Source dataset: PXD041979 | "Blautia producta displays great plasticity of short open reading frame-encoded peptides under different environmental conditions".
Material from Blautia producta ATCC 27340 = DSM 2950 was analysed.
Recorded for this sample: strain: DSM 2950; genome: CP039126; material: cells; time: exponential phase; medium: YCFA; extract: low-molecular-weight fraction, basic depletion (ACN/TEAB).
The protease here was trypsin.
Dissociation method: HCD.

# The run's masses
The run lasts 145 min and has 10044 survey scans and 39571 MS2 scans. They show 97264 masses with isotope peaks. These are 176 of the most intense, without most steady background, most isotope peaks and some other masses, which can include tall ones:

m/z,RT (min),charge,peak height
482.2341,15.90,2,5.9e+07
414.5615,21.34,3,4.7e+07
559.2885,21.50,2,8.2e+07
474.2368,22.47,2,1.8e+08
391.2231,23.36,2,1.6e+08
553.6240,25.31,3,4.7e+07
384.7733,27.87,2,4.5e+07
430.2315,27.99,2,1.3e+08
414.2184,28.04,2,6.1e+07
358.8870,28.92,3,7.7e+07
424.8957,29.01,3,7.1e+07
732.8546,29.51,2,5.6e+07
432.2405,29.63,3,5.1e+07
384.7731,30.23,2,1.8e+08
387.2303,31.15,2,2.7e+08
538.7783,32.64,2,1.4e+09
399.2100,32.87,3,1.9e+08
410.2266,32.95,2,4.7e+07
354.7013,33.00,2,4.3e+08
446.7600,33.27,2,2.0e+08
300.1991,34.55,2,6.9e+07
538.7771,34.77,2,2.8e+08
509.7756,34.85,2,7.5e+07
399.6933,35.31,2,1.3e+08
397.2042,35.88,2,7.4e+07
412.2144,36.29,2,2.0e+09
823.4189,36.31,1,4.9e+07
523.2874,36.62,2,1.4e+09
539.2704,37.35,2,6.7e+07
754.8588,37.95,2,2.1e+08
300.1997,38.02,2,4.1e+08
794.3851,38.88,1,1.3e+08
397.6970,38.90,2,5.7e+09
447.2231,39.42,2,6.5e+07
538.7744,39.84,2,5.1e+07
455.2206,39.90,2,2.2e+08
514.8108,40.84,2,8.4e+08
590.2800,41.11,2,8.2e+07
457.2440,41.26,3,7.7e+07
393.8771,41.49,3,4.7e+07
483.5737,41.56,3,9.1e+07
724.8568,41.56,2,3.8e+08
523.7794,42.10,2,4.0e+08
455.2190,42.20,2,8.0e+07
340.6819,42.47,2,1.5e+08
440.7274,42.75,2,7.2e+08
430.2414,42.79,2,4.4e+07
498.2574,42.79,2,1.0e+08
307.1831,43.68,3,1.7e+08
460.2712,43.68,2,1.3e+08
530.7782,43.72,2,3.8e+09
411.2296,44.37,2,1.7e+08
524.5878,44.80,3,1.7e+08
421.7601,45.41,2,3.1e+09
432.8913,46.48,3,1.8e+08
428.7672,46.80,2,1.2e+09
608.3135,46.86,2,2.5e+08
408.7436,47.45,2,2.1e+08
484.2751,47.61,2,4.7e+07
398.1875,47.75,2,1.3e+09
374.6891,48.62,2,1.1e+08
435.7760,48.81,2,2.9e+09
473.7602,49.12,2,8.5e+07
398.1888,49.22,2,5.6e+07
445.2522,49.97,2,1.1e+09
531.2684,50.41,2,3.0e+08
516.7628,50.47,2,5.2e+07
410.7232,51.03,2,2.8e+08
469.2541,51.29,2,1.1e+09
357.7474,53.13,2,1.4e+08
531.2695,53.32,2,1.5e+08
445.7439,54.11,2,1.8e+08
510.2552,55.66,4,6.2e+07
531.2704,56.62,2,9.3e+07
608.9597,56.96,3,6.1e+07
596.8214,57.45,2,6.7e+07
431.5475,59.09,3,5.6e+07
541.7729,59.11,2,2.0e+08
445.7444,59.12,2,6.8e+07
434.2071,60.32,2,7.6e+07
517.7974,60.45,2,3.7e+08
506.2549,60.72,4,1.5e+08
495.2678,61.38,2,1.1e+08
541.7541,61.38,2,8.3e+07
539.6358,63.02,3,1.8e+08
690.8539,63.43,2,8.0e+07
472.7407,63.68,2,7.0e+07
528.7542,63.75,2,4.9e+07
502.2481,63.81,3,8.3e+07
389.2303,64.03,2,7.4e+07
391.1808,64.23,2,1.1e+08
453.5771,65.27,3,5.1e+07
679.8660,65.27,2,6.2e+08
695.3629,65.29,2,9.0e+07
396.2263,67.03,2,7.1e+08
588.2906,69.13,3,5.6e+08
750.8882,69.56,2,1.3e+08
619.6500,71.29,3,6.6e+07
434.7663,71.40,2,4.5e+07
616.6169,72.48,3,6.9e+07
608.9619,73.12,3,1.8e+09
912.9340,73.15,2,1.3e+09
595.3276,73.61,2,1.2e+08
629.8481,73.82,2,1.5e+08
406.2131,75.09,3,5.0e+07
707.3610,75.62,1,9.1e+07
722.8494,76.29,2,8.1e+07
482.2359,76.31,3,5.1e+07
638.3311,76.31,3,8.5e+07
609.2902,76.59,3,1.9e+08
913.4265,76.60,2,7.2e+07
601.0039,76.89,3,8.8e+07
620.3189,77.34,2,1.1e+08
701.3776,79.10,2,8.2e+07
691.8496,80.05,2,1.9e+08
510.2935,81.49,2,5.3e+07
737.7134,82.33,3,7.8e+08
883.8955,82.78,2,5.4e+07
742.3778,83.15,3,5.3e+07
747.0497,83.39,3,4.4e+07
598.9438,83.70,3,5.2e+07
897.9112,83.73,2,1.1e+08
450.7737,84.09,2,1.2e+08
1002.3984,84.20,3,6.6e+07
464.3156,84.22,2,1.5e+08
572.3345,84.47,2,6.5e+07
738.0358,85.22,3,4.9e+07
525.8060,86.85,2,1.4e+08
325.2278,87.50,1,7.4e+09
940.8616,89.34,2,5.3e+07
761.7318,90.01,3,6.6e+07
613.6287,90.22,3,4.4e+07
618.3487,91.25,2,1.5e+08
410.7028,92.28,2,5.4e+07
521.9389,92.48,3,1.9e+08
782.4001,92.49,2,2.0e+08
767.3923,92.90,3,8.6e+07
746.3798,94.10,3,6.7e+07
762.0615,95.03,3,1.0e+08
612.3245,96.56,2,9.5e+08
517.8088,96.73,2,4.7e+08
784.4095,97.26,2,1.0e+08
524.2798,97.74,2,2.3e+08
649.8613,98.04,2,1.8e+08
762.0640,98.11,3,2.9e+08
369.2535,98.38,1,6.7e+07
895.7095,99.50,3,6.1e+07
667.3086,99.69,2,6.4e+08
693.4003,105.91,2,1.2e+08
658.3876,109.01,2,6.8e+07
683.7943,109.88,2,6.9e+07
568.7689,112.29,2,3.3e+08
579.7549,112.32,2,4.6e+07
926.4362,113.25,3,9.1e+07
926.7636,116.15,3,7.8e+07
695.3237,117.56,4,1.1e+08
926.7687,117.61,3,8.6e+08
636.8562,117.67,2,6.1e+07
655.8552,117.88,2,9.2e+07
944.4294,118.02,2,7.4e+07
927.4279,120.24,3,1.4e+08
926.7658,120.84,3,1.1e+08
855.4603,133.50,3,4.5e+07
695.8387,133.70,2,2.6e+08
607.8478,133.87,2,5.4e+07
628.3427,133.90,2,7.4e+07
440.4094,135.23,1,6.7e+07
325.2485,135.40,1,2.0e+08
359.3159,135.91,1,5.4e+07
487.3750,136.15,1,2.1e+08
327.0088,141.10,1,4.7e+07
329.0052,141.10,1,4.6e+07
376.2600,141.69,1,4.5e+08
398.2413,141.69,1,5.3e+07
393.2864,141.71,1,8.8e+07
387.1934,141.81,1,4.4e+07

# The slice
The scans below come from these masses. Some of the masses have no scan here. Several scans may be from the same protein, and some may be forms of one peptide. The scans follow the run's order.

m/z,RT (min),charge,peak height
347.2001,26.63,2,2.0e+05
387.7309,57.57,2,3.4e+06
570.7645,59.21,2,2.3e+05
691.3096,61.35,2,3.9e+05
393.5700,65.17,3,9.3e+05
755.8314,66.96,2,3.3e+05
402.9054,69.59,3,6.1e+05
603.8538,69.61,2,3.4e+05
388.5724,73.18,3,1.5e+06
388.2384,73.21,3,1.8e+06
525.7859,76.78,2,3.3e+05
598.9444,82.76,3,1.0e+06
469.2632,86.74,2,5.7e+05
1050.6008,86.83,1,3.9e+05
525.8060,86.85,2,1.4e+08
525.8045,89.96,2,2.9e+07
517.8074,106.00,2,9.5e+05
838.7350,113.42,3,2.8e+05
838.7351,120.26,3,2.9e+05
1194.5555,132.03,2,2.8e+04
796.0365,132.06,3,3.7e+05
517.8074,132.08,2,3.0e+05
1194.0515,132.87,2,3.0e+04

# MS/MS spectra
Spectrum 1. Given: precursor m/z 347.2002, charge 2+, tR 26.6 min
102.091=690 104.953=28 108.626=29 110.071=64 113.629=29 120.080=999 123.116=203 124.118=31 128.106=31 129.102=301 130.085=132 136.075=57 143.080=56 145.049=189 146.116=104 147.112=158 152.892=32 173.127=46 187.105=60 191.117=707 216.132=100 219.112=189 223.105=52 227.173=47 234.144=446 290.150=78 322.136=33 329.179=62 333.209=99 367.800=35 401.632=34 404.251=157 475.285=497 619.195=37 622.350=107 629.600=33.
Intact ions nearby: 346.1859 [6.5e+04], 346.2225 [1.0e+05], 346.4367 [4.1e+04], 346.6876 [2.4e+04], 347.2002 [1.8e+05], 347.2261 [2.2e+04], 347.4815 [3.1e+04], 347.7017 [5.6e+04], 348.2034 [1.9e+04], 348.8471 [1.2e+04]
Assignment: AFAAVSK
P(correct): 99%
From: HPr family phosphocarrier protein (GXM18_13170, A0ABX6J8F5)
Fragment matches: imm. F 120.080 | a2 191.117 | y5 475.285 | y2 234.144 | y1-H2O 129.102 | b2 219.112 | y1 147.112 | y4 404.251 | y1-NH3 130.085 | y6 622.350 | y2-H2O 216.132 | y3 333.209 | b3 290.150 | AAVS internal 329.179 | VS internal 187.105 | AA internal 143.080

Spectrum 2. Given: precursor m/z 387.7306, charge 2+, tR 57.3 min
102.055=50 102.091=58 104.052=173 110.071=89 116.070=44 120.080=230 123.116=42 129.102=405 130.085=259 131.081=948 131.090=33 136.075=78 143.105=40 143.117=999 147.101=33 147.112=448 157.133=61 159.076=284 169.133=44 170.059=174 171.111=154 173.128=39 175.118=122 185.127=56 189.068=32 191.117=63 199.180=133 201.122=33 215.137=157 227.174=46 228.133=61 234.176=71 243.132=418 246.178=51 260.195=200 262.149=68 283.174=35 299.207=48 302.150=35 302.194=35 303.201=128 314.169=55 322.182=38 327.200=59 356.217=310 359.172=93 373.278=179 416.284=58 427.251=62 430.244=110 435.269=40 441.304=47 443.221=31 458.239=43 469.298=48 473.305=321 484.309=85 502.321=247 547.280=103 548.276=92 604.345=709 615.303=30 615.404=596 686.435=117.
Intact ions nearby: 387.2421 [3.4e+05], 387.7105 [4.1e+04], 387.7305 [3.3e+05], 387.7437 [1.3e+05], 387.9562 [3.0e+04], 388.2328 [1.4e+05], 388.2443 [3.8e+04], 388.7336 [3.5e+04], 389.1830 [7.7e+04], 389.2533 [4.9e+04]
Assignment: GIMGLGVK
P(correct): 99%
From: HPr family phosphocarrier protein (GXM18_13170, A0ABX6J8F5)
Fragment matches: a2 143.117 | y6 604.345 | y1 147.112 | y1-H2O 129.102 | y5 473.305 | y1-NH3 130.085 | imm. M 104.052 | b2 171.111 | y3 303.201 | b4 359.172 | GLG internal 228.133 | GLGV internal 327.200 | y4 416.284 | y2 246.178 | b3 302.150 | y1-NH3 iso1 131.090

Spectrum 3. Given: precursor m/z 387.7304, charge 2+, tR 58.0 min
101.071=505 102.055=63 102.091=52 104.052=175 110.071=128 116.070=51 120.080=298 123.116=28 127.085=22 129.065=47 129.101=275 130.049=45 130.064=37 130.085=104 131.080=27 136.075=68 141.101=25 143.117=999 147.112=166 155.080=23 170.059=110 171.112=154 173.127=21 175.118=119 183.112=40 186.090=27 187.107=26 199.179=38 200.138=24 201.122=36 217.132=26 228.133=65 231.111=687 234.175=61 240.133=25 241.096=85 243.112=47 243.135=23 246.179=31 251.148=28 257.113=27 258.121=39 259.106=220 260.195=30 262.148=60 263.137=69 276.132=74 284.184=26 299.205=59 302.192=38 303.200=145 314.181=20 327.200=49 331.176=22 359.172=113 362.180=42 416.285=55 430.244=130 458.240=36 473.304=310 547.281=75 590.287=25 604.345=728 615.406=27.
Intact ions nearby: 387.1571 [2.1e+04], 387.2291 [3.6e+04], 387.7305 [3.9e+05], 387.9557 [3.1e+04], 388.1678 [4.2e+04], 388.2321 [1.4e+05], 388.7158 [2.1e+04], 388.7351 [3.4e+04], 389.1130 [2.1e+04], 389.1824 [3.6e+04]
The same precursor as scan 2. Shared peaks include scan 2's b2, b4, y1, y2, y3, y4, y5 and y6.
Assignment: GIMGLGVK
P(correct): 99%
From: HPr family phosphocarrier protein (GXM18_13170, A0ABX6J8F5)
Fragment matches: a2 143.117 | y6 604.345 | y5 473.304 | y1-H2O 129.101 | imm. M 104.052 | y1 147.112 | b2 171.112 | y3 303.200 | b4 359.172 | y1-NH3 130.085 | GLG internal 228.133 | y4 416.285 | GLGV internal 327.200 | y2 246.179 | a4 331.176

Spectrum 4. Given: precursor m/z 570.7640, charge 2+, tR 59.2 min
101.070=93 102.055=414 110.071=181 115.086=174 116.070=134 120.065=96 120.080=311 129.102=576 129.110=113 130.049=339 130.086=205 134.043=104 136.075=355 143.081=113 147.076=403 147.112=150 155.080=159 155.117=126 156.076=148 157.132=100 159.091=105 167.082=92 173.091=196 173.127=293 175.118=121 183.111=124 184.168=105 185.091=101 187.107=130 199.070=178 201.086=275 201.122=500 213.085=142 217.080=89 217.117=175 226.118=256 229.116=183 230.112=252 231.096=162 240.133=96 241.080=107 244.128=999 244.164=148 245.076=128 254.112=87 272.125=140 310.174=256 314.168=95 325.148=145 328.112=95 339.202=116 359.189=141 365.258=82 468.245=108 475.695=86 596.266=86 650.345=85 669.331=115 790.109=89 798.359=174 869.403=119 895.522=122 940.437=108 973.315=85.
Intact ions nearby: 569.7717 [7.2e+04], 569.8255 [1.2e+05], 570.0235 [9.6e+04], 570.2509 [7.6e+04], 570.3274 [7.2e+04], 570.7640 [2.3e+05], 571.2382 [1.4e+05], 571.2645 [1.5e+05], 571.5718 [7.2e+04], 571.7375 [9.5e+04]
Assignment: EAAAEMLDYK
P(correct): 99%
From: Phosphoserine aminotransferase (serC, A0ABX6JJW1)
Fragment matches: a3 244.128 | y1-H2O 129.102 | a1 102.055 | imm. Y 136.075 | b2 201.086 | y2 310.174 | y1-NH3 130.086 | a2 173.091 | y6 798.359 | y1 147.112 | b4-H2O 325.148 | b3 272.125 | y7 869.403 | y5 669.331 | y8 940.437 | b3-H2O 254.112

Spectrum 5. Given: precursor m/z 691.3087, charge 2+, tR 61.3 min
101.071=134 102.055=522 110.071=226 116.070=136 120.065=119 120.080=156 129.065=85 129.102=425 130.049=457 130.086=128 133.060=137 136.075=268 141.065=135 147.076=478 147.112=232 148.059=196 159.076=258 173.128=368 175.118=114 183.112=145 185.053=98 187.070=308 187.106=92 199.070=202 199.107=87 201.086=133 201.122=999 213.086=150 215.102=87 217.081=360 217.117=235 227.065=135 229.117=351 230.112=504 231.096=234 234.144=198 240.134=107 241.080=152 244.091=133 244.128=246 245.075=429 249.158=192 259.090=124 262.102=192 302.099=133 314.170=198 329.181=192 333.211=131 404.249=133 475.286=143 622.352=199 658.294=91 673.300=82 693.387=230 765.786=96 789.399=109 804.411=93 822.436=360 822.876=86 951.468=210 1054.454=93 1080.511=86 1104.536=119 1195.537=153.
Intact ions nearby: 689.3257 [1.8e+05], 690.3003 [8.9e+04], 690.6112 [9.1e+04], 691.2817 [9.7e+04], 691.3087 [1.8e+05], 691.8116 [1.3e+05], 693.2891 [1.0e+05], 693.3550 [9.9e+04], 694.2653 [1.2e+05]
Relative to scan 1, this peptide measures about 688.22 Da heavier. Recurring here: scan 1's y1, y2, y3, y4, y5 and y6.
Assignment: GEDEEEAFAAVSK
P(correct): 99%
From: HPr family phosphocarrier protein (GXM18_13170, A0ABX6J8F5)
Fragment matches: imm. E 102.055 | y1-H2O 129.102 | y8 822.436 | b2 187.070 | a2 159.076 | y2-NH3 217.117 | y1 147.112 | y7 693.387 | y9 951.468 | y6 622.352 | y2 234.144 | AAVS internal 329.181 | imm. F 120.080 | y11 1195.537 | y5 475.286 | b3 302.099 | y4 404.249 | y3 333.211 | y1-NH3 130.086 | y8-H2O 804.411 | y10 1080.511

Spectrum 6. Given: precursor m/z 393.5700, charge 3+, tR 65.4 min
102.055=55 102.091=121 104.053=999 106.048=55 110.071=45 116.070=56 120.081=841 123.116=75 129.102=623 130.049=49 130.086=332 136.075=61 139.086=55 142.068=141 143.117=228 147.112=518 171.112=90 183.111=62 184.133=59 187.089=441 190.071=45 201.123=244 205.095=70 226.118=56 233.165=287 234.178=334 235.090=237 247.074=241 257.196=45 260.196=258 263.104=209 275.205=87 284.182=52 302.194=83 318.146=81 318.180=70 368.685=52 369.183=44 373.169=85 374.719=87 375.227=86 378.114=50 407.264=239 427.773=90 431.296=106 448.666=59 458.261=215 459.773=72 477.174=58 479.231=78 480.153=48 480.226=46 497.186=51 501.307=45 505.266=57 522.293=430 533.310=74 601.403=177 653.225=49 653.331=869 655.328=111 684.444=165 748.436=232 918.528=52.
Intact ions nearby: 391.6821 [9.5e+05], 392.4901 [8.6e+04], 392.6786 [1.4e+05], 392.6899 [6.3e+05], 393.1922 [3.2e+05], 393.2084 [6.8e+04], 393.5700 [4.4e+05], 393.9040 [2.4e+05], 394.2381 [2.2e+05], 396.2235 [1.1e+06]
Assignment: IFGIM(+15.99)GLGVKK
P(correct): 99%
From: HPr family phosphocarrier protein (GXM18_13170, A0ABX6J8F5)
Fragment matches: imm. M 104.053 | imm. F 120.081 | y1-H2O 129.102 | y1 147.112 | y1-NH3 130.086 | a2 233.165 | y7 748.436 | y6 601.403 | y4 431.296 | y9-CH4SO^2 427.773 | y7^2 374.719 | y2 275.205 | GIM(+15.99) internal 318.146 | y10^2 533.310 | y9^2 459.773 | b3 318.180 | y9 918.528 | y2-H2O 257.196 | y10-CH4SO^2 501.307

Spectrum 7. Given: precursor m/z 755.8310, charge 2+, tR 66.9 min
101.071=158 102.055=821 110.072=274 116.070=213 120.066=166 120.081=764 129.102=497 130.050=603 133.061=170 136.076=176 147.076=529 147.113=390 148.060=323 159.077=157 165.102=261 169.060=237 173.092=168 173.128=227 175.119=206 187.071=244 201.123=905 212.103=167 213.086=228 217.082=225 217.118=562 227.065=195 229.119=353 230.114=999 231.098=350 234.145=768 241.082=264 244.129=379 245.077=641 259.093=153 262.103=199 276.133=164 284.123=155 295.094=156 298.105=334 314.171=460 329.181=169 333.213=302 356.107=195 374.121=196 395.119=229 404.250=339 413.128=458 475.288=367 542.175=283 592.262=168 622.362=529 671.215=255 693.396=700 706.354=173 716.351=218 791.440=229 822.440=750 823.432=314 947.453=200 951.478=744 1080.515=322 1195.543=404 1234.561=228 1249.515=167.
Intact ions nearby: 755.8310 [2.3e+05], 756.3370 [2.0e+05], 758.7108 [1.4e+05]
Relative to scan 5, the neutral mass is about 129.04 Da heavier. Recurring here: scan 5's y3, y4, y5, y7, y8, y9, y10 and y11.
Assignment: EGEDEEEAFAAVSK
P(correct): 99%
From: HPr family phosphocarrier protein (GXM18_13170, A0ABX6J8F5)
Fragment matches: a1 102.055 | y2 234.145 | imm. F 120.081 | y8 822.440 | y9 951.478 | y7 693.396 | ED internal 245.077 | y2-NH3 217.118 | y1-H2O 129.102 | b4-H2O 413.128 | y11 1195.543 | y1 147.113 | y5 475.288 | EE-CO internal 231.098 | y4 404.250 | b3-H2O 298.105 | y10 1080.515 | y3 333.213 | b5-H2O 542.175 | EE-H2O internal 241.082 | b6-H2O 671.215 | b2 187.071 | b2-H2O 169.060 | ED-CO internal 217.082 | EDE internal 374.121 | ED-H2O internal 227.065 | EDE-H2O internal 356.107 | AAVS internal 329.181 | a2 159.077 | EE internal 259.093

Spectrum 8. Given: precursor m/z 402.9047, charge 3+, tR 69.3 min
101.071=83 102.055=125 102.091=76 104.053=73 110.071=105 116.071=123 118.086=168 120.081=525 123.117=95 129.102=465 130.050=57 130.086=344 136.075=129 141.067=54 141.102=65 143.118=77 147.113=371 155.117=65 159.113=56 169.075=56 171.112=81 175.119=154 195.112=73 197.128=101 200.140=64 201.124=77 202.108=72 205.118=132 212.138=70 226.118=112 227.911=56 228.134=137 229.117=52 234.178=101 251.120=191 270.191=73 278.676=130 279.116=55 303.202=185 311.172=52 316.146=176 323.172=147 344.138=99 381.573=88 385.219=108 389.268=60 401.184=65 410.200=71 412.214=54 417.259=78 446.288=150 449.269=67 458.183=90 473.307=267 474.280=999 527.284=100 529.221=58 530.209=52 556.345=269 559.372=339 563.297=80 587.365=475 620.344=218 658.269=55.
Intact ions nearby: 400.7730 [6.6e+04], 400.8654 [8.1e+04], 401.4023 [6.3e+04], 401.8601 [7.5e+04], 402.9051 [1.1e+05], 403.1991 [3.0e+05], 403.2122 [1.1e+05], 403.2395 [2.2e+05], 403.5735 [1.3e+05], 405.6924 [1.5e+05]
Against scan 2, this peptide measures about 432.25 Da heavier. Recurring here: scan 2's y1, y3 and y5.
Assignment: RIFGIM(+15.99)GLGVK
P(correct): 99%
From: HPr family phosphocarrier protein (GXM18_13170, A0ABX6J8F5)
Fragment matches: b4 474.280 | imm. F 120.081 | b5 587.365 | y1-H2O 129.102 | y1 147.113 | y1-NH3 130.086 | a5 559.372 | y6-CH4SO 556.345 | y5 473.307 | y6 620.344 | y3 303.202 | a4 446.288 | GLG internal 228.134 | precursor-CH4SO^3 381.573 | b3 417.259 | imm. M 104.053 | b2 270.191 | a3 389.268

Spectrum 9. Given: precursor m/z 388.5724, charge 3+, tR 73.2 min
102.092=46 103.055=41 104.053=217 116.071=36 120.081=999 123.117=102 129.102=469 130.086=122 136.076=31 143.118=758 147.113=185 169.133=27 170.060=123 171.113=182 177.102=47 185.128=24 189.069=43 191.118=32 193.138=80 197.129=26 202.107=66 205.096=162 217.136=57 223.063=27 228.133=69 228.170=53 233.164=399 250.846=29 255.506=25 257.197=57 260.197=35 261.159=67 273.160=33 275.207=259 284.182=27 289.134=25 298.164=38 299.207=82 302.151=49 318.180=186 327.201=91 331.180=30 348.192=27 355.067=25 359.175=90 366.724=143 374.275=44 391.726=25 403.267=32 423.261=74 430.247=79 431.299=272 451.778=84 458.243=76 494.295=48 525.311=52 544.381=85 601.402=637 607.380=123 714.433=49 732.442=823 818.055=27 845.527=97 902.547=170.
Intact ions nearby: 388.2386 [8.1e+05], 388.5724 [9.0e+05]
Assignment: IFGIMGLGVKK selected as M+1
P(correct): 99%
From: HPr family phosphocarrier protein (GXM18_13170, A0ABX6J8F5)
Fragment matches: imm. F 120.081 | y7 732.442 | GI-CO internal 143.118 | y6 601.402 | y1-H2O 129.102 | a2 233.164 | y4 431.299 | y2 275.207 | imm. M 104.053 | b3 318.180 | y1 147.113 | GI internal 171.113 | y9 902.547 | FG internal 205.096 | y7^2 366.724 | y1-NH3 130.086 | y8 845.527 | GLGV internal 327.201 | GIMG internal 359.175 | y5 544.381 | y9^2 451.778 | GLG internal 228.133 | b2 261.159 | y2-H2O 257.197 | VK internal 228.170 | y10^2 525.311 | GIM internal 302.151 | FG-CO internal 177.102 | y3 374.275 | MG internal 189.069

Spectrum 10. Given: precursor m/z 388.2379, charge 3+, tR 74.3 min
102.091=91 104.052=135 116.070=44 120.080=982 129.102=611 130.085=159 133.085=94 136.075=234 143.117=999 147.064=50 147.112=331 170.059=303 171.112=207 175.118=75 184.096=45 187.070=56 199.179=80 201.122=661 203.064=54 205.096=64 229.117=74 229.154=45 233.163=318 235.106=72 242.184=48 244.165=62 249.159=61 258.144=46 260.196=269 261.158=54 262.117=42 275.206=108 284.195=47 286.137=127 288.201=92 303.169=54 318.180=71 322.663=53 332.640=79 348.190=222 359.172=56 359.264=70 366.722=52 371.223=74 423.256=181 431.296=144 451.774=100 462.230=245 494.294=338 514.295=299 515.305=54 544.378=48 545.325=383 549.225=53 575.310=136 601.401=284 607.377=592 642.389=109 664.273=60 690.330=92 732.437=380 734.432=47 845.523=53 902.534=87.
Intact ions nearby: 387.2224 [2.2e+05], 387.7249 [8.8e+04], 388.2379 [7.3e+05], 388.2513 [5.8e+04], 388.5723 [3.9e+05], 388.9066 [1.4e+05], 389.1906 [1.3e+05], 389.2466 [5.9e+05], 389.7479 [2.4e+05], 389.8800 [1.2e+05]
Relative to scan 6, this peptide measures about 16.00 Da lighter. The peaks in common include scan 6's b3, y1, y2, y4 and y6. Moved by the same mass, divided by the ion's charge: that scan's y7 to 732.437, y7^2 to 366.722, y9 to 902.534, y9^2 to 451.774.
Assignment: IFGIMGLGVKK
P(correct): 99%
From: HPr family phosphocarrier protein (GXM18_13170, A0ABX6J8F5)
Fragment matches: imm. F 120.080 | y1-H2O 129.102 | y7 732.437 | y1 147.112 | a2 233.163 | y6 601.401 | y1-NH3 130.085 | y4 431.296 | imm. M 104.052 | y2 275.206 | y9^2 451.774 | y9 902.534 | b3 318.180 | GIMG internal 359.172 | b2 261.158 | y8 845.523 | y7^2 366.722 | y5 544.378

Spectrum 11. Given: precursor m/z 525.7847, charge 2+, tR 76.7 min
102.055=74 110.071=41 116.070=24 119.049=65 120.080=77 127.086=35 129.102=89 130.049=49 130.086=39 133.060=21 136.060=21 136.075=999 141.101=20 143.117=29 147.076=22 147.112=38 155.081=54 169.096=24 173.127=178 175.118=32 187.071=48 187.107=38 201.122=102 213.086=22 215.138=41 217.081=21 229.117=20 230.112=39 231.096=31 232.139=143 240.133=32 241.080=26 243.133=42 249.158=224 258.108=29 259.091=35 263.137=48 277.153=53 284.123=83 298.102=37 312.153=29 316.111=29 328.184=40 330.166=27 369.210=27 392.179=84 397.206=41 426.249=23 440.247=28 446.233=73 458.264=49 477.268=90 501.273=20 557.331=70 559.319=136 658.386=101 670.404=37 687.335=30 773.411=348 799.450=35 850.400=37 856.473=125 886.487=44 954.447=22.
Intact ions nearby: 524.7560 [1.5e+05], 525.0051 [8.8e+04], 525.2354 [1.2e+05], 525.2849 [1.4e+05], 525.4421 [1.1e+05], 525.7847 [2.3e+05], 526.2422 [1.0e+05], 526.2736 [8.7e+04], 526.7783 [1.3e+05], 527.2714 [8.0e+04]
Assignment: YLDVLVDGR selected as M+1
P(correct): 99%
From: Anaerobic ribonucleoside-triphosphate reductase-activating protein (nrdG, A0ABX6J5Y7)
Fragment matches: imm. Y 136.075 | y7 773.411 | a2 249.158 | y2 232.139 | y5 559.319 | LD-CO internal 201.122 | y6 658.386 | b3 392.179 | y4 446.233 | b2 277.153 | y8 886.487 | LDV internal 328.184 | y1 175.118 | LD internal 229.117

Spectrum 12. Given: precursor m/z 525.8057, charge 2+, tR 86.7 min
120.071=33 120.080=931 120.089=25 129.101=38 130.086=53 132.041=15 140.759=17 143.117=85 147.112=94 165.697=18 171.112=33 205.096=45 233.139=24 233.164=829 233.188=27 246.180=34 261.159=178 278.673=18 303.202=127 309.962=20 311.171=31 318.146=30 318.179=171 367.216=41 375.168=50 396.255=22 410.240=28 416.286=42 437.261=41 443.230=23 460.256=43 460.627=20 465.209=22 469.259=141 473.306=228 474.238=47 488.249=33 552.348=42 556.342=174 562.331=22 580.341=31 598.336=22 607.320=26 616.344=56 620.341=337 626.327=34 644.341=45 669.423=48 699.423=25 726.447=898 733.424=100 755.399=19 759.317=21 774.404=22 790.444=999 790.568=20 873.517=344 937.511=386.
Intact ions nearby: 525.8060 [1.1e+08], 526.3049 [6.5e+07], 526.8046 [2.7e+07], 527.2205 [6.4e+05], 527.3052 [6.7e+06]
Against scan 6, this peptide measures about 128.09 Da lighter. Recurring here: scan 6's b3 and y1. Shifted by that mass, divided by the ion's charge: scan 6's y4 to 303.202 (y3 here), y6 to 473.306 (y5 here), y7 to 620.341 (y6 here), y9 to 790.444 (y8 here), y10^2 to 469.259 (y9^2 here).
Assignment: IFGIM(+15.99)GLGVK
P(correct): 99%
From: HPr family phosphocarrier protein (GXM18_13170, A0ABX6J8F5)
Fragment matches: y8 790.444 | imm. F 120.080 | y8-CH4SO 726.447 | a2 233.164 | y9 937.511 | y9-CH4SO 873.517 | y6 620.341 | y5 473.306 | b2 261.159 | y6-CH4SO 556.342 | b3 318.179 | y9^2 469.259 | y3 303.202 | y7 733.424 | y1 147.112 | GI-CO internal 143.117 | y1-NH3 130.086 | GIM(+15.99)G internal 375.168 | y7-CH4SO 669.423 | FG internal 205.096 | y4 416.286 | y9-CH4SO^2 437.261 | y7^2 367.216 | y1-H2O 129.101 | y2 246.180 | GI internal 171.112 | GIM(+15.99) internal 318.146

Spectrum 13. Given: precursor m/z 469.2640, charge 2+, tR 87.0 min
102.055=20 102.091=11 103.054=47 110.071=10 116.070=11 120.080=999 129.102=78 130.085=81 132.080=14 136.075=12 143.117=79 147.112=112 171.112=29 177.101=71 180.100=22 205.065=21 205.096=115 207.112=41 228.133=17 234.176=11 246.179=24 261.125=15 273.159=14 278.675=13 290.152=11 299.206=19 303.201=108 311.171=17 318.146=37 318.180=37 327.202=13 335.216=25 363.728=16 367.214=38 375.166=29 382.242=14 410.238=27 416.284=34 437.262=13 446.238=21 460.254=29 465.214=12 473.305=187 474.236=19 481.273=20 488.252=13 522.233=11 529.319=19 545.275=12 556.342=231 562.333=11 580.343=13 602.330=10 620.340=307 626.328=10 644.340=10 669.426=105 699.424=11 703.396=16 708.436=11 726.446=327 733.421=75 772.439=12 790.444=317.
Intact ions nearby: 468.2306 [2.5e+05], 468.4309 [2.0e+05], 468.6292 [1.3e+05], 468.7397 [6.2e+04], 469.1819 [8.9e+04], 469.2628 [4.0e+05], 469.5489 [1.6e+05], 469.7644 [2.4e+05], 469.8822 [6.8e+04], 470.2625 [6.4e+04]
Compared with scan 12, this peptide measures about 113.08 Da lighter. The peaks in common include scan 12's y2, y3, y4, y5, y6, y7, y7^2 and y8. Shifted by that mass: that scan's b3 to 205.096 (b2 here).
Assignment: FGIM(+15.99)GLGVK
P(correct): 99%
From: HPr family phosphocarrier protein (GXM18_13170, A0ABX6J8F5)
Fragment matches: imm. F 120.080 | y8-CH4SO 726.446 | y8 790.444 | y6 620.340 | y6-CH4SO 556.342 | y5 473.305 | b2 205.096 | y1 147.112 | y3 303.201 | y7-CH4SO 669.426 | y1-NH3 130.085 | GI-CO internal 143.117 | y1-H2O 129.102 | y7 733.421 | a2 177.101 | y7^2 367.214 | GIM(+15.99) internal 318.146 | b3 318.180 | y4 416.284 | GI internal 171.112 | precursor-H2O^2 460.254 | GIM(+15.99)G internal 375.166 | y7-CH4SO^2 335.216 | y2 246.179 | GLG internal 228.133 | IM(+15.99) internal 261.125 | GLGV internal 327.202 | precursor-CH4SO^2 437.262 | b4 465.214 | b5 522.233

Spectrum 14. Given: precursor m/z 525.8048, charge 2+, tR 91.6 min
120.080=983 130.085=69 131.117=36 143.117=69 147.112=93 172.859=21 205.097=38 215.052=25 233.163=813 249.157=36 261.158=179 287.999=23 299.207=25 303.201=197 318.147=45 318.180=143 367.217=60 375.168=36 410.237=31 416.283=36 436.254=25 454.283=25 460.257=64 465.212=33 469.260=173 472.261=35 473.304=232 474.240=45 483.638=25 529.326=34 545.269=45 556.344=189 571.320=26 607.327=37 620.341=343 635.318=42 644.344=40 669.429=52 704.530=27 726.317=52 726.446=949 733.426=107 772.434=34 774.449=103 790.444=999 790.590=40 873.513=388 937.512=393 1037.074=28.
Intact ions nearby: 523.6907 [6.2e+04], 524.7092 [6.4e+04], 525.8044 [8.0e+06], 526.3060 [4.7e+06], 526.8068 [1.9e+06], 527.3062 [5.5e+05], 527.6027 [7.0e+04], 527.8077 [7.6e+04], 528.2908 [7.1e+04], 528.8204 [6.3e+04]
Same precursor as scan 12, but 5 min later. Shared peaks include that scan's y4, y5, y6, y7, y7^2, y8, y9 and y9^2.
Assignment: IFGIM(+15.99)GLGVK
P(correct): 99%
From: HPr family phosphocarrier protein (GXM18_13170, A0ABX6J8F5)
Fragment matches: y8 790.444 | imm. F 120.080 | y8-CH4SO 726.446 | a2 233.163 | y9 937.512 | y9-CH4SO 873.513 | y6 620.341 | y5 473.304 | y3 303.201 | y6-CH4SO 556.344 | b2 261.158 | y9^2 469.260 | b3 318.180 | y7 733.426 | y1 147.112 | y1-NH3 130.085 | y7^2 367.217 | y7-CH4SO 669.429 | GIM(+15.99) internal 318.147 | b6 635.318 | FG internal 205.097 | a6 607.327 | y4 416.283 | GIM(+15.99)G internal 375.168 | FGIM(+15.99) internal 465.212 | b6-CH4SO 571.320

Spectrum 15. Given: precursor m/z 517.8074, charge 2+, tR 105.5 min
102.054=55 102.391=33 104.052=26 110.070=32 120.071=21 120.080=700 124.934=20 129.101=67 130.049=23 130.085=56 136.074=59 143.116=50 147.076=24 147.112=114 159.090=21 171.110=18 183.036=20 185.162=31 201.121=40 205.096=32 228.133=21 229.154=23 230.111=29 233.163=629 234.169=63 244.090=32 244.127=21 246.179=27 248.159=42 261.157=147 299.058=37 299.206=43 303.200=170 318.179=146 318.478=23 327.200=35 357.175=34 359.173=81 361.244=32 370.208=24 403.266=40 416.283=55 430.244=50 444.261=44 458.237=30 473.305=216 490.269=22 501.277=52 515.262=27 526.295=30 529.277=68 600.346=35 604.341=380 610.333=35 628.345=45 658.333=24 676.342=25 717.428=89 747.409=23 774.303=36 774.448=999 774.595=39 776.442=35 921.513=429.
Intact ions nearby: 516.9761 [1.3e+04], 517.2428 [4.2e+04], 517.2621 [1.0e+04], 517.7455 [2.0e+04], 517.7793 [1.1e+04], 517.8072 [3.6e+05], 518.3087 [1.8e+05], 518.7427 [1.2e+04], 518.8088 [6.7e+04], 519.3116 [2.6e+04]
Against scan 14, the neutral mass is about 15.99 Da lighter. The peaks in common include that scan's b2, b3, y1, y3, y4 and y5. Shifted by that mass: scan 14's y6 to 604.341, y7 to 717.428, y8 to 774.448, y9 to 921.513.
Assignment: IFGIMGLGVK
P(correct): 99%
From: HPr family phosphocarrier protein (GXM18_13170, A0ABX6J8F5)
Fragment matches: y8 774.448 | imm. F 120.080 | a2 233.163 | y9 921.513 | y6 604.341 | y5 473.305 | y3 303.200 | b2 261.157 | b3 318.179 | y1 147.112 | y7 717.428 | GIMG internal 359.173 | y1-H2O 129.101 | y1-NH3 130.085 | y4 416.283 | GI-CO internal 143.116 | GLGV internal 327.200 | FG internal 205.096 | y2 246.179 | imm. M 104.052 | y2-NH3 229.154 | GLG internal 228.133 | GI internal 171.110

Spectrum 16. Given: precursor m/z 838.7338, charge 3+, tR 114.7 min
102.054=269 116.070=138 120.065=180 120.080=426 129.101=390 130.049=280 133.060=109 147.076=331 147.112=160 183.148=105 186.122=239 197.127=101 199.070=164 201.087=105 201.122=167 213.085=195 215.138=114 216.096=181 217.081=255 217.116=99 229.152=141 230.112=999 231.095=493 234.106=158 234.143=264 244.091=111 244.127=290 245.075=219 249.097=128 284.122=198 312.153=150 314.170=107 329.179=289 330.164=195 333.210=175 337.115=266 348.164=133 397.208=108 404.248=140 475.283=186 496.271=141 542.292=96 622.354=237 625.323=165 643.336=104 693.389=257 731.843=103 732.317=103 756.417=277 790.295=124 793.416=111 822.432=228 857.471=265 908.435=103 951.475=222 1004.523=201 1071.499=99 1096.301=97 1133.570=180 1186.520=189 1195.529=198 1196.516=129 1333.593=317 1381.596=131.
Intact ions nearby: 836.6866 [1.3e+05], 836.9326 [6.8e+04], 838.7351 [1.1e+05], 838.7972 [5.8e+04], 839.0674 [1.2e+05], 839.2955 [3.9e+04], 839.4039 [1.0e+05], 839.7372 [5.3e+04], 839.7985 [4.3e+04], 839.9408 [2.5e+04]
Compared with scan 7, this peptide measures about 1003.53 Da heavier. The peaks in common include scan 7's y2, y3, y4, y5, y7, y8, y9 and y11.
Assignment: KGQEVTLTFEGEDEEEAFAAVSK
P(correct): 99%
From: HPr family phosphocarrier protein (GXM18_13170, A0ABX6J8F5)
Fragment matches: imm. F 120.080 | y1-H2O 129.101 | AAVS internal 329.179 | b7 756.417 | imm. E 102.054 | b8 857.471 | y2 234.143 | y7 693.389 | b2 186.122 | y6 622.354 | y8 822.432 | y9 951.475 | b9 1004.523 | y11 1195.529 | EVT internal 330.164 | y5 475.283 | b10 1133.570 | y3 333.210 | b6-H2O 625.323 | y1 147.112 | EVT-H2O internal 312.153 | y4 404.248 | y13 1381.596 | b6 643.336 | y2-NH3 217.116 | b5 542.292

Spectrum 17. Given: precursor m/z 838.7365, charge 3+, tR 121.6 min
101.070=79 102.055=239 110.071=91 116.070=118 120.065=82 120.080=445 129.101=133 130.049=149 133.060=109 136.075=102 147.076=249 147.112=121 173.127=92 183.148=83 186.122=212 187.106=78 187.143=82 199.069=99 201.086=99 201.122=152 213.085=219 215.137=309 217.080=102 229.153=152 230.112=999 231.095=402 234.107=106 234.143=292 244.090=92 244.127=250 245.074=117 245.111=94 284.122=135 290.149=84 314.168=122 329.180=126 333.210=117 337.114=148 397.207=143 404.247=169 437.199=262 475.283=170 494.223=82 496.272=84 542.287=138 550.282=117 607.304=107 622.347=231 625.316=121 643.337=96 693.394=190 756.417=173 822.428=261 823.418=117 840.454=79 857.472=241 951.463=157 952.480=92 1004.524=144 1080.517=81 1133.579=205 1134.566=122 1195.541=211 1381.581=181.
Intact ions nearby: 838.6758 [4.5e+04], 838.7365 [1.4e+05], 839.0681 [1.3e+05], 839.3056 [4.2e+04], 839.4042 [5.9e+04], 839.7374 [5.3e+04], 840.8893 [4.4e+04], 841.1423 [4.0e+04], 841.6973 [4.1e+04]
The same precursor as scan 16, but 7 min later. The peaks in common include scan 16's y4, y5, y6, y7, y8, y9, y11 and y13.
Assignment: KGQEVTLTFEGEDEEEAFAAVSK
P(correct): 99%
From: HPr family phosphocarrier protein (GXM18_13170, A0ABX6J8F5)
Fragment matches: imm. F 120.080 | y2 234.143 | y8 822.428 | b8 857.472 | imm. E 102.055 | y6 622.347 | b2 186.122 | y11 1195.541 | b10 1133.579 | y7 693.394 | y13 1381.581 | b7 756.417 | y5 475.283 | y4 404.247 | y9 951.463 | b9 1004.524 | b5 542.287 | y1-H2O 129.101 | AAVS internal 329.180 | y1 147.112 | b6-H2O 625.316 | y3 333.210 | b6 643.337 | AFA internal 290.149 | y10 1080.517 | imm. Q 101.070

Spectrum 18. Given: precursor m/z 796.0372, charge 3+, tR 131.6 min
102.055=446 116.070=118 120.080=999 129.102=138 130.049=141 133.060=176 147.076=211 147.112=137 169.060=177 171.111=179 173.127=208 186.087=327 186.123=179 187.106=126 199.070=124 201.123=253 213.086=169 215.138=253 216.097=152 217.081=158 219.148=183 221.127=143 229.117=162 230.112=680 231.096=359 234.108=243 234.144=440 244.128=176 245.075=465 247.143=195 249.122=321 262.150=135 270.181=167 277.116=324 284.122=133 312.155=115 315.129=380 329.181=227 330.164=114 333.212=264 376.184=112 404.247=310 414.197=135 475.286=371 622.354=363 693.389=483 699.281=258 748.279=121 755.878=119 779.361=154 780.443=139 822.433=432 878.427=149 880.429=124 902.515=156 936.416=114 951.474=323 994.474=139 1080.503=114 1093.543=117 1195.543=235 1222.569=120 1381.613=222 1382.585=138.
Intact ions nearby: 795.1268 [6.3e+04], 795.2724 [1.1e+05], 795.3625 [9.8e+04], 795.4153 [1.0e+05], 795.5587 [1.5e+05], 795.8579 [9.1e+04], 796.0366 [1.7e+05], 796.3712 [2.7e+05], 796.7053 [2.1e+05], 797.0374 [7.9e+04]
Against scan 16, this peptide measures about 128.09 Da lighter. Recurring here: that scan's y4, y5, y6, y7, y8, y9, y11 and y13. Moved by the same mass: scan 16's b5 to 414.197 (b4 here).
Assignment: GQEVTLTFEGEDEEEAFAAVSK
P(correct): 99%
From: HPr family phosphocarrier protein (GXM18_13170, A0ABX6J8F5)
Fragment matches: imm. F 120.080 | y7 693.389 | imm. E 102.055 | y2 234.144 | y8 822.433 | b3 315.129 | y5 475.286 | y6 622.354 | b2 186.087 | y9 951.474 | y4 404.247 | y3 333.212 | y11 1195.543 | AAVS internal 329.181 | y13 1381.613 | b2-NH3 169.060 | y1-H2O 129.102 | y1 147.112 | b4 414.197 | EVT-H2O internal 312.155 | EVT internal 330.164

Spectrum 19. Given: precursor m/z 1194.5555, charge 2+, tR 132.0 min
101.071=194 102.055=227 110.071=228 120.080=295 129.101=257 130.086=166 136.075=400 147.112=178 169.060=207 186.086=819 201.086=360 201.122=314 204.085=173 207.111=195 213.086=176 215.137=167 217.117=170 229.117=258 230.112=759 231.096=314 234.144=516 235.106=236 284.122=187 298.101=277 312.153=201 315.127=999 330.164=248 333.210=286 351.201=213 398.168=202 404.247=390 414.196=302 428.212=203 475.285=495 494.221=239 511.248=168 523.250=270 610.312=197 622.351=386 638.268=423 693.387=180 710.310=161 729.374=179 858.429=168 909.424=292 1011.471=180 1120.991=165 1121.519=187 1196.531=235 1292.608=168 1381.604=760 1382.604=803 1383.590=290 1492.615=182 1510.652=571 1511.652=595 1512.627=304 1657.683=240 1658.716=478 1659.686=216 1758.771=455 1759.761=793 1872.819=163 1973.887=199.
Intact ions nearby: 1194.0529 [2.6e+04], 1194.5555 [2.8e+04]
Assignment: GQEVTLTFEGEDEEEAFAAVSK selected as M+2
P(correct): 99%
From: HPr family phosphocarrier protein (GXM18_13170, A0ABX6J8F5)
Fragment matches: b3 315.127 | b2 186.086 | y13 iso1 1382.604 | y16 iso1 1759.761 | y13 1381.604 | y14 iso1 1511.652 | y14 1510.652 | y2 234.144 | y5 475.285 | y16 1758.771 | y4 404.247 | y6 622.351 | EA internal 201.086 | VT internal 201.122 | b4 414.196 | imm. F 120.080 | y3 333.210 | b3-NH3 298.101 | EV internal 229.117 | y1-H2O 129.101 | EVT internal 330.164 | imm. E 102.055 | b2-NH3 169.060 | EVT-H2O internal 312.153 | b6-H2O 610.312 | imm. Q 101.071 | y14-H2O 1492.615 | y7 693.387 | b7 729.374 | y1 147.112 | y2-NH3 217.117 | b8-H2O 858.429 | TL internal 215.137 | y1-NH3 130.086

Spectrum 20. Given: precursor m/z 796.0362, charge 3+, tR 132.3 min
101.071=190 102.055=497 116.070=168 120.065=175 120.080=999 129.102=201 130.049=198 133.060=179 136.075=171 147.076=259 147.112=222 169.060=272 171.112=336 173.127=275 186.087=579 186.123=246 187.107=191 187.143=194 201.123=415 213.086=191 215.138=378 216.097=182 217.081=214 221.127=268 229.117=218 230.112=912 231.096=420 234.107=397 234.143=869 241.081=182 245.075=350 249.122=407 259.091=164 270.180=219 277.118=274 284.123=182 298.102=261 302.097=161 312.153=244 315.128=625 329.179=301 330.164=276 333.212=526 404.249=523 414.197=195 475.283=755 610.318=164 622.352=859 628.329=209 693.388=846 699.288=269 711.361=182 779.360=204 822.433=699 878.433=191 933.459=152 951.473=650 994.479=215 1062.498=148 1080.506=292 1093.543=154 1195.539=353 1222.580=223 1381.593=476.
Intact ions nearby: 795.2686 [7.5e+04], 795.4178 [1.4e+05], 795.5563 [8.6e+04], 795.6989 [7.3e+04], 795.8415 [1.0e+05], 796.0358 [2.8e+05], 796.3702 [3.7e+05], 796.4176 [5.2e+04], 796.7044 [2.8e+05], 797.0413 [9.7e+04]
The same precursor as scan 18. Recurring here: scan 18's y4, y5, y6, y7, y8, y9, y11 and y13.
Assignment: GQEVTLTFEGEDEEEAFAAVSK
P(correct): 99%
From: HPr family phosphocarrier protein (GXM18_13170, A0ABX6J8F5)
Fragment matches: imm. F 120.080 | y2 234.143 | y6 622.352 | y7 693.388 | y5 475.283 | y8 822.433 | y9 951.473 | b3 315.128 | b2 186.087 | y3 333.212 | y4 404.249 | imm. E 102.055 | y13 1381.593 | EE-CO internal 231.096 | VT internal 201.123 | TF internal 249.122 | TL internal 215.138 | y11 1195.539 | ED internal 245.075 | AV internal 171.112 | AAVS internal 329.179 | y10 1080.506 | EVT internal 330.164 | VT-CO internal 173.127 | FE internal 277.118 | b2-NH3 169.060 | TF-CO internal 221.127 | b3-NH3 298.102 | EVT-H2O internal 312.153 | y1 147.112 | EV internal 229.117 | ED-CO internal 217.081 | b6 628.329 | y1-H2O 129.102 | b4 414.197 | TL-CO internal 187.143 | VS internal 187.107 | imm. Q 101.071 | b7-H2O 711.361 | EE-H2O internal 241.081 | EE internal 259.091 | b6-H2O 610.318 | GED internal 302.097 | y9-H2O 933.459 | b10 1062.498

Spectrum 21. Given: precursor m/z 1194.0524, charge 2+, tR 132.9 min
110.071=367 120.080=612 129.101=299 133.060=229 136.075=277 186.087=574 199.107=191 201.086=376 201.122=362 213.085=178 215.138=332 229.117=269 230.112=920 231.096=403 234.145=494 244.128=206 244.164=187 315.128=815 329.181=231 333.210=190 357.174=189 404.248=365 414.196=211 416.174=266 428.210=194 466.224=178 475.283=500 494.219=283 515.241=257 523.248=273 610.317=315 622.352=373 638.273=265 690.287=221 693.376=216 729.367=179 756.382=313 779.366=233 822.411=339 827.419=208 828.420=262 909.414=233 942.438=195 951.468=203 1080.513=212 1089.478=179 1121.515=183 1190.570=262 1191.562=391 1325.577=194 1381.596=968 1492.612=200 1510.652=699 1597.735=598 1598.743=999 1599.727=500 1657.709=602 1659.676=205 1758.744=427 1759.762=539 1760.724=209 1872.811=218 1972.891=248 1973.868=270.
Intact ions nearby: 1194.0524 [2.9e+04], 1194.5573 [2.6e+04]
Assignment: GQEVTLTFEGEDEEEAFAAVSK selected as M+1
P(correct): 99%
From: HPr family phosphocarrier protein (GXM18_13170, A0ABX6J8F5)
Fragment matches: y13 1381.596 | b3 315.128 | y14 1510.652 | imm. F 120.080 | y15 1657.709 | b2 186.087 | y16 iso1 1759.762 | y5 475.283 | y2 234.145 | y16 1758.744 | b11 1191.562 | y6 622.352 | y4 404.248 | b6-H2O 610.317 | y1-H2O 129.101 | b5 515.241 | y18 1972.891 | AAVS internal 329.181 | y7 693.376 | y10 1080.513 | b4 414.196 | y9 951.468 | y14-H2O 1492.612 | y3 333.210 | QEV internal 357.174 | b7 729.367

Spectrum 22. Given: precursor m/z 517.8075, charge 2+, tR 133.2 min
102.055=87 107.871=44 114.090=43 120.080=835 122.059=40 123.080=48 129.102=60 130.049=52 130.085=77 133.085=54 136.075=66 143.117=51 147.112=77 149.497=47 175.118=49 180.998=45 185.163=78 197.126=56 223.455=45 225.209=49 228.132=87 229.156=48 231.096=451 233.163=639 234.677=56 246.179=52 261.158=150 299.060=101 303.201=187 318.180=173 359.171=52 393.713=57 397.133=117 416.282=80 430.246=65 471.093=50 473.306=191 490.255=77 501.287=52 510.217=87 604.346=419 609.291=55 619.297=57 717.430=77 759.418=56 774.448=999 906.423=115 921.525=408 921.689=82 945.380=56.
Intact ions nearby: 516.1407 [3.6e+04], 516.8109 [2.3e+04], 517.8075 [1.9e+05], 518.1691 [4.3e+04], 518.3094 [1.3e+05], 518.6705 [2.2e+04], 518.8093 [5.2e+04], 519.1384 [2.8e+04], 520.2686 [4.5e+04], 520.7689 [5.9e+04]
Same precursor as scan 15, but 28 min later. Recurring here: scan 15's y2, y3, y4, y5, y6, y7, y8 and y9.
Assignment: IFGIMGLGVK
P(correct): 99%
From: HPr family phosphocarrier protein (GXM18_13170, A0ABX6J8F5)
Fragment matches: y8 774.448 | imm. F 120.080 | a2 233.163 | y6 604.346 | y9 921.525 | y5 473.306 | y3 303.201 | b3 318.180 | b2 261.158 | GLG internal 228.132 | y4 416.282 | y1 147.112 | y1-NH3 130.085 | y7 717.430 | y1-H2O 129.102 | y2 246.179 | GIMG internal 359.171 | y2-NH3 229.156

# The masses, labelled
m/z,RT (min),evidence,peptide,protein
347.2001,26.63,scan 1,AFAAVSK,HPr family phosphocarrier protein (A0ABX6J8F5)
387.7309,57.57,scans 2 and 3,GIMGLGVK,HPr family phosphocarrier protein (A0ABX6J8F5)
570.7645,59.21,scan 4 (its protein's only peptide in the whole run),EAAAEMLDYK,serC (rests on one peptide)
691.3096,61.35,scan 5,GEDEEEAFAAVSK,HPr family phosphocarrier protein (A0ABX6J8F5)
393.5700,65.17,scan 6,IFGIM(+15.99)GLGVKK,HPr family phosphocarrier protein (A0ABX6J8F5)
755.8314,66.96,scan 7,EGEDEEEAFAAVSK,HPr family phosphocarrier protein (A0ABX6J8F5)
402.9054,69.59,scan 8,RIFGIM(+15.99)GLGVK,HPr family phosphocarrier protein (A0ABX6J8F5)
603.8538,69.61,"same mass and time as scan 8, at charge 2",RIFGIM(+15.99)GLGVK,HPr family phosphocarrier protein (A0ABX6J8F5)
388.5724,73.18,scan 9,IFGIMGLGVKK selected as M+1,HPr family phosphocarrier protein (A0ABX6J8F5)
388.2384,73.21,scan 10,IFGIMGLGVKK,HPr family phosphocarrier protein (A0ABX6J8F5)
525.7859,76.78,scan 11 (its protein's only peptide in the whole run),YLDVLVDGR selected as M+1,nrdG (rests on one peptide)
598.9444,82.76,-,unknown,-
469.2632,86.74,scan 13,FGIM(+15.99)GLGVK,HPr family phosphocarrier protein (A0ABX6J8F5)
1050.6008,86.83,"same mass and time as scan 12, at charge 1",IFGIM(+15.99)GLGVK,HPr family phosphocarrier protein (A0ABX6J8F5)
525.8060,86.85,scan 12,IFGIM(+15.99)GLGVK,HPr family phosphocarrier protein (A0ABX6J8F5)
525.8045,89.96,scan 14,IFGIM(+15.99)GLGVK,HPr family phosphocarrier protein (A0ABX6J8F5)
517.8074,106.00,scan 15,IFGIMGLGVK,HPr family phosphocarrier protein (A0ABX6J8F5)
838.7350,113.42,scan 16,KGQEVTLTFEGEDEEEAFAAVSK,HPr family phosphocarrier protein (A0ABX6J8F5)
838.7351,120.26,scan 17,KGQEVTLTFEGEDEEEAFAAVSK,HPr family phosphocarrier protein (A0ABX6J8F5)
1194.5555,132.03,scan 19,GQEVTLTFEGEDEEEAFAAVSK selected as M+2,HPr family phosphocarrier protein (A0ABX6J8F5)
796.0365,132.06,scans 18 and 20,GQEVTLTFEGEDEEEAFAAVSK,HPr family phosphocarrier protein (A0ABX6J8F5)
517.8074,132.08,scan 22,IFGIMGLGVK,HPr family phosphocarrier protein (A0ABX6J8F5)
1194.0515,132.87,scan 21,GQEVTLTFEGEDEEEAFAAVSK selected as M+1,HPr family phosphocarrier protein (A0ABX6J8F5)

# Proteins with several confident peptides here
- Scans 1, 2, 3, 5, 6, 7, 8, 9, 10, 12, 13, 14, 15, 16, 17, 18, 19, 20, 21 and 22: 10 peptides of HPr family phosphocarrier protein (GXM18_13170, A0ABX6J8F5). These scans cover residues 46-79 of its 85 residues.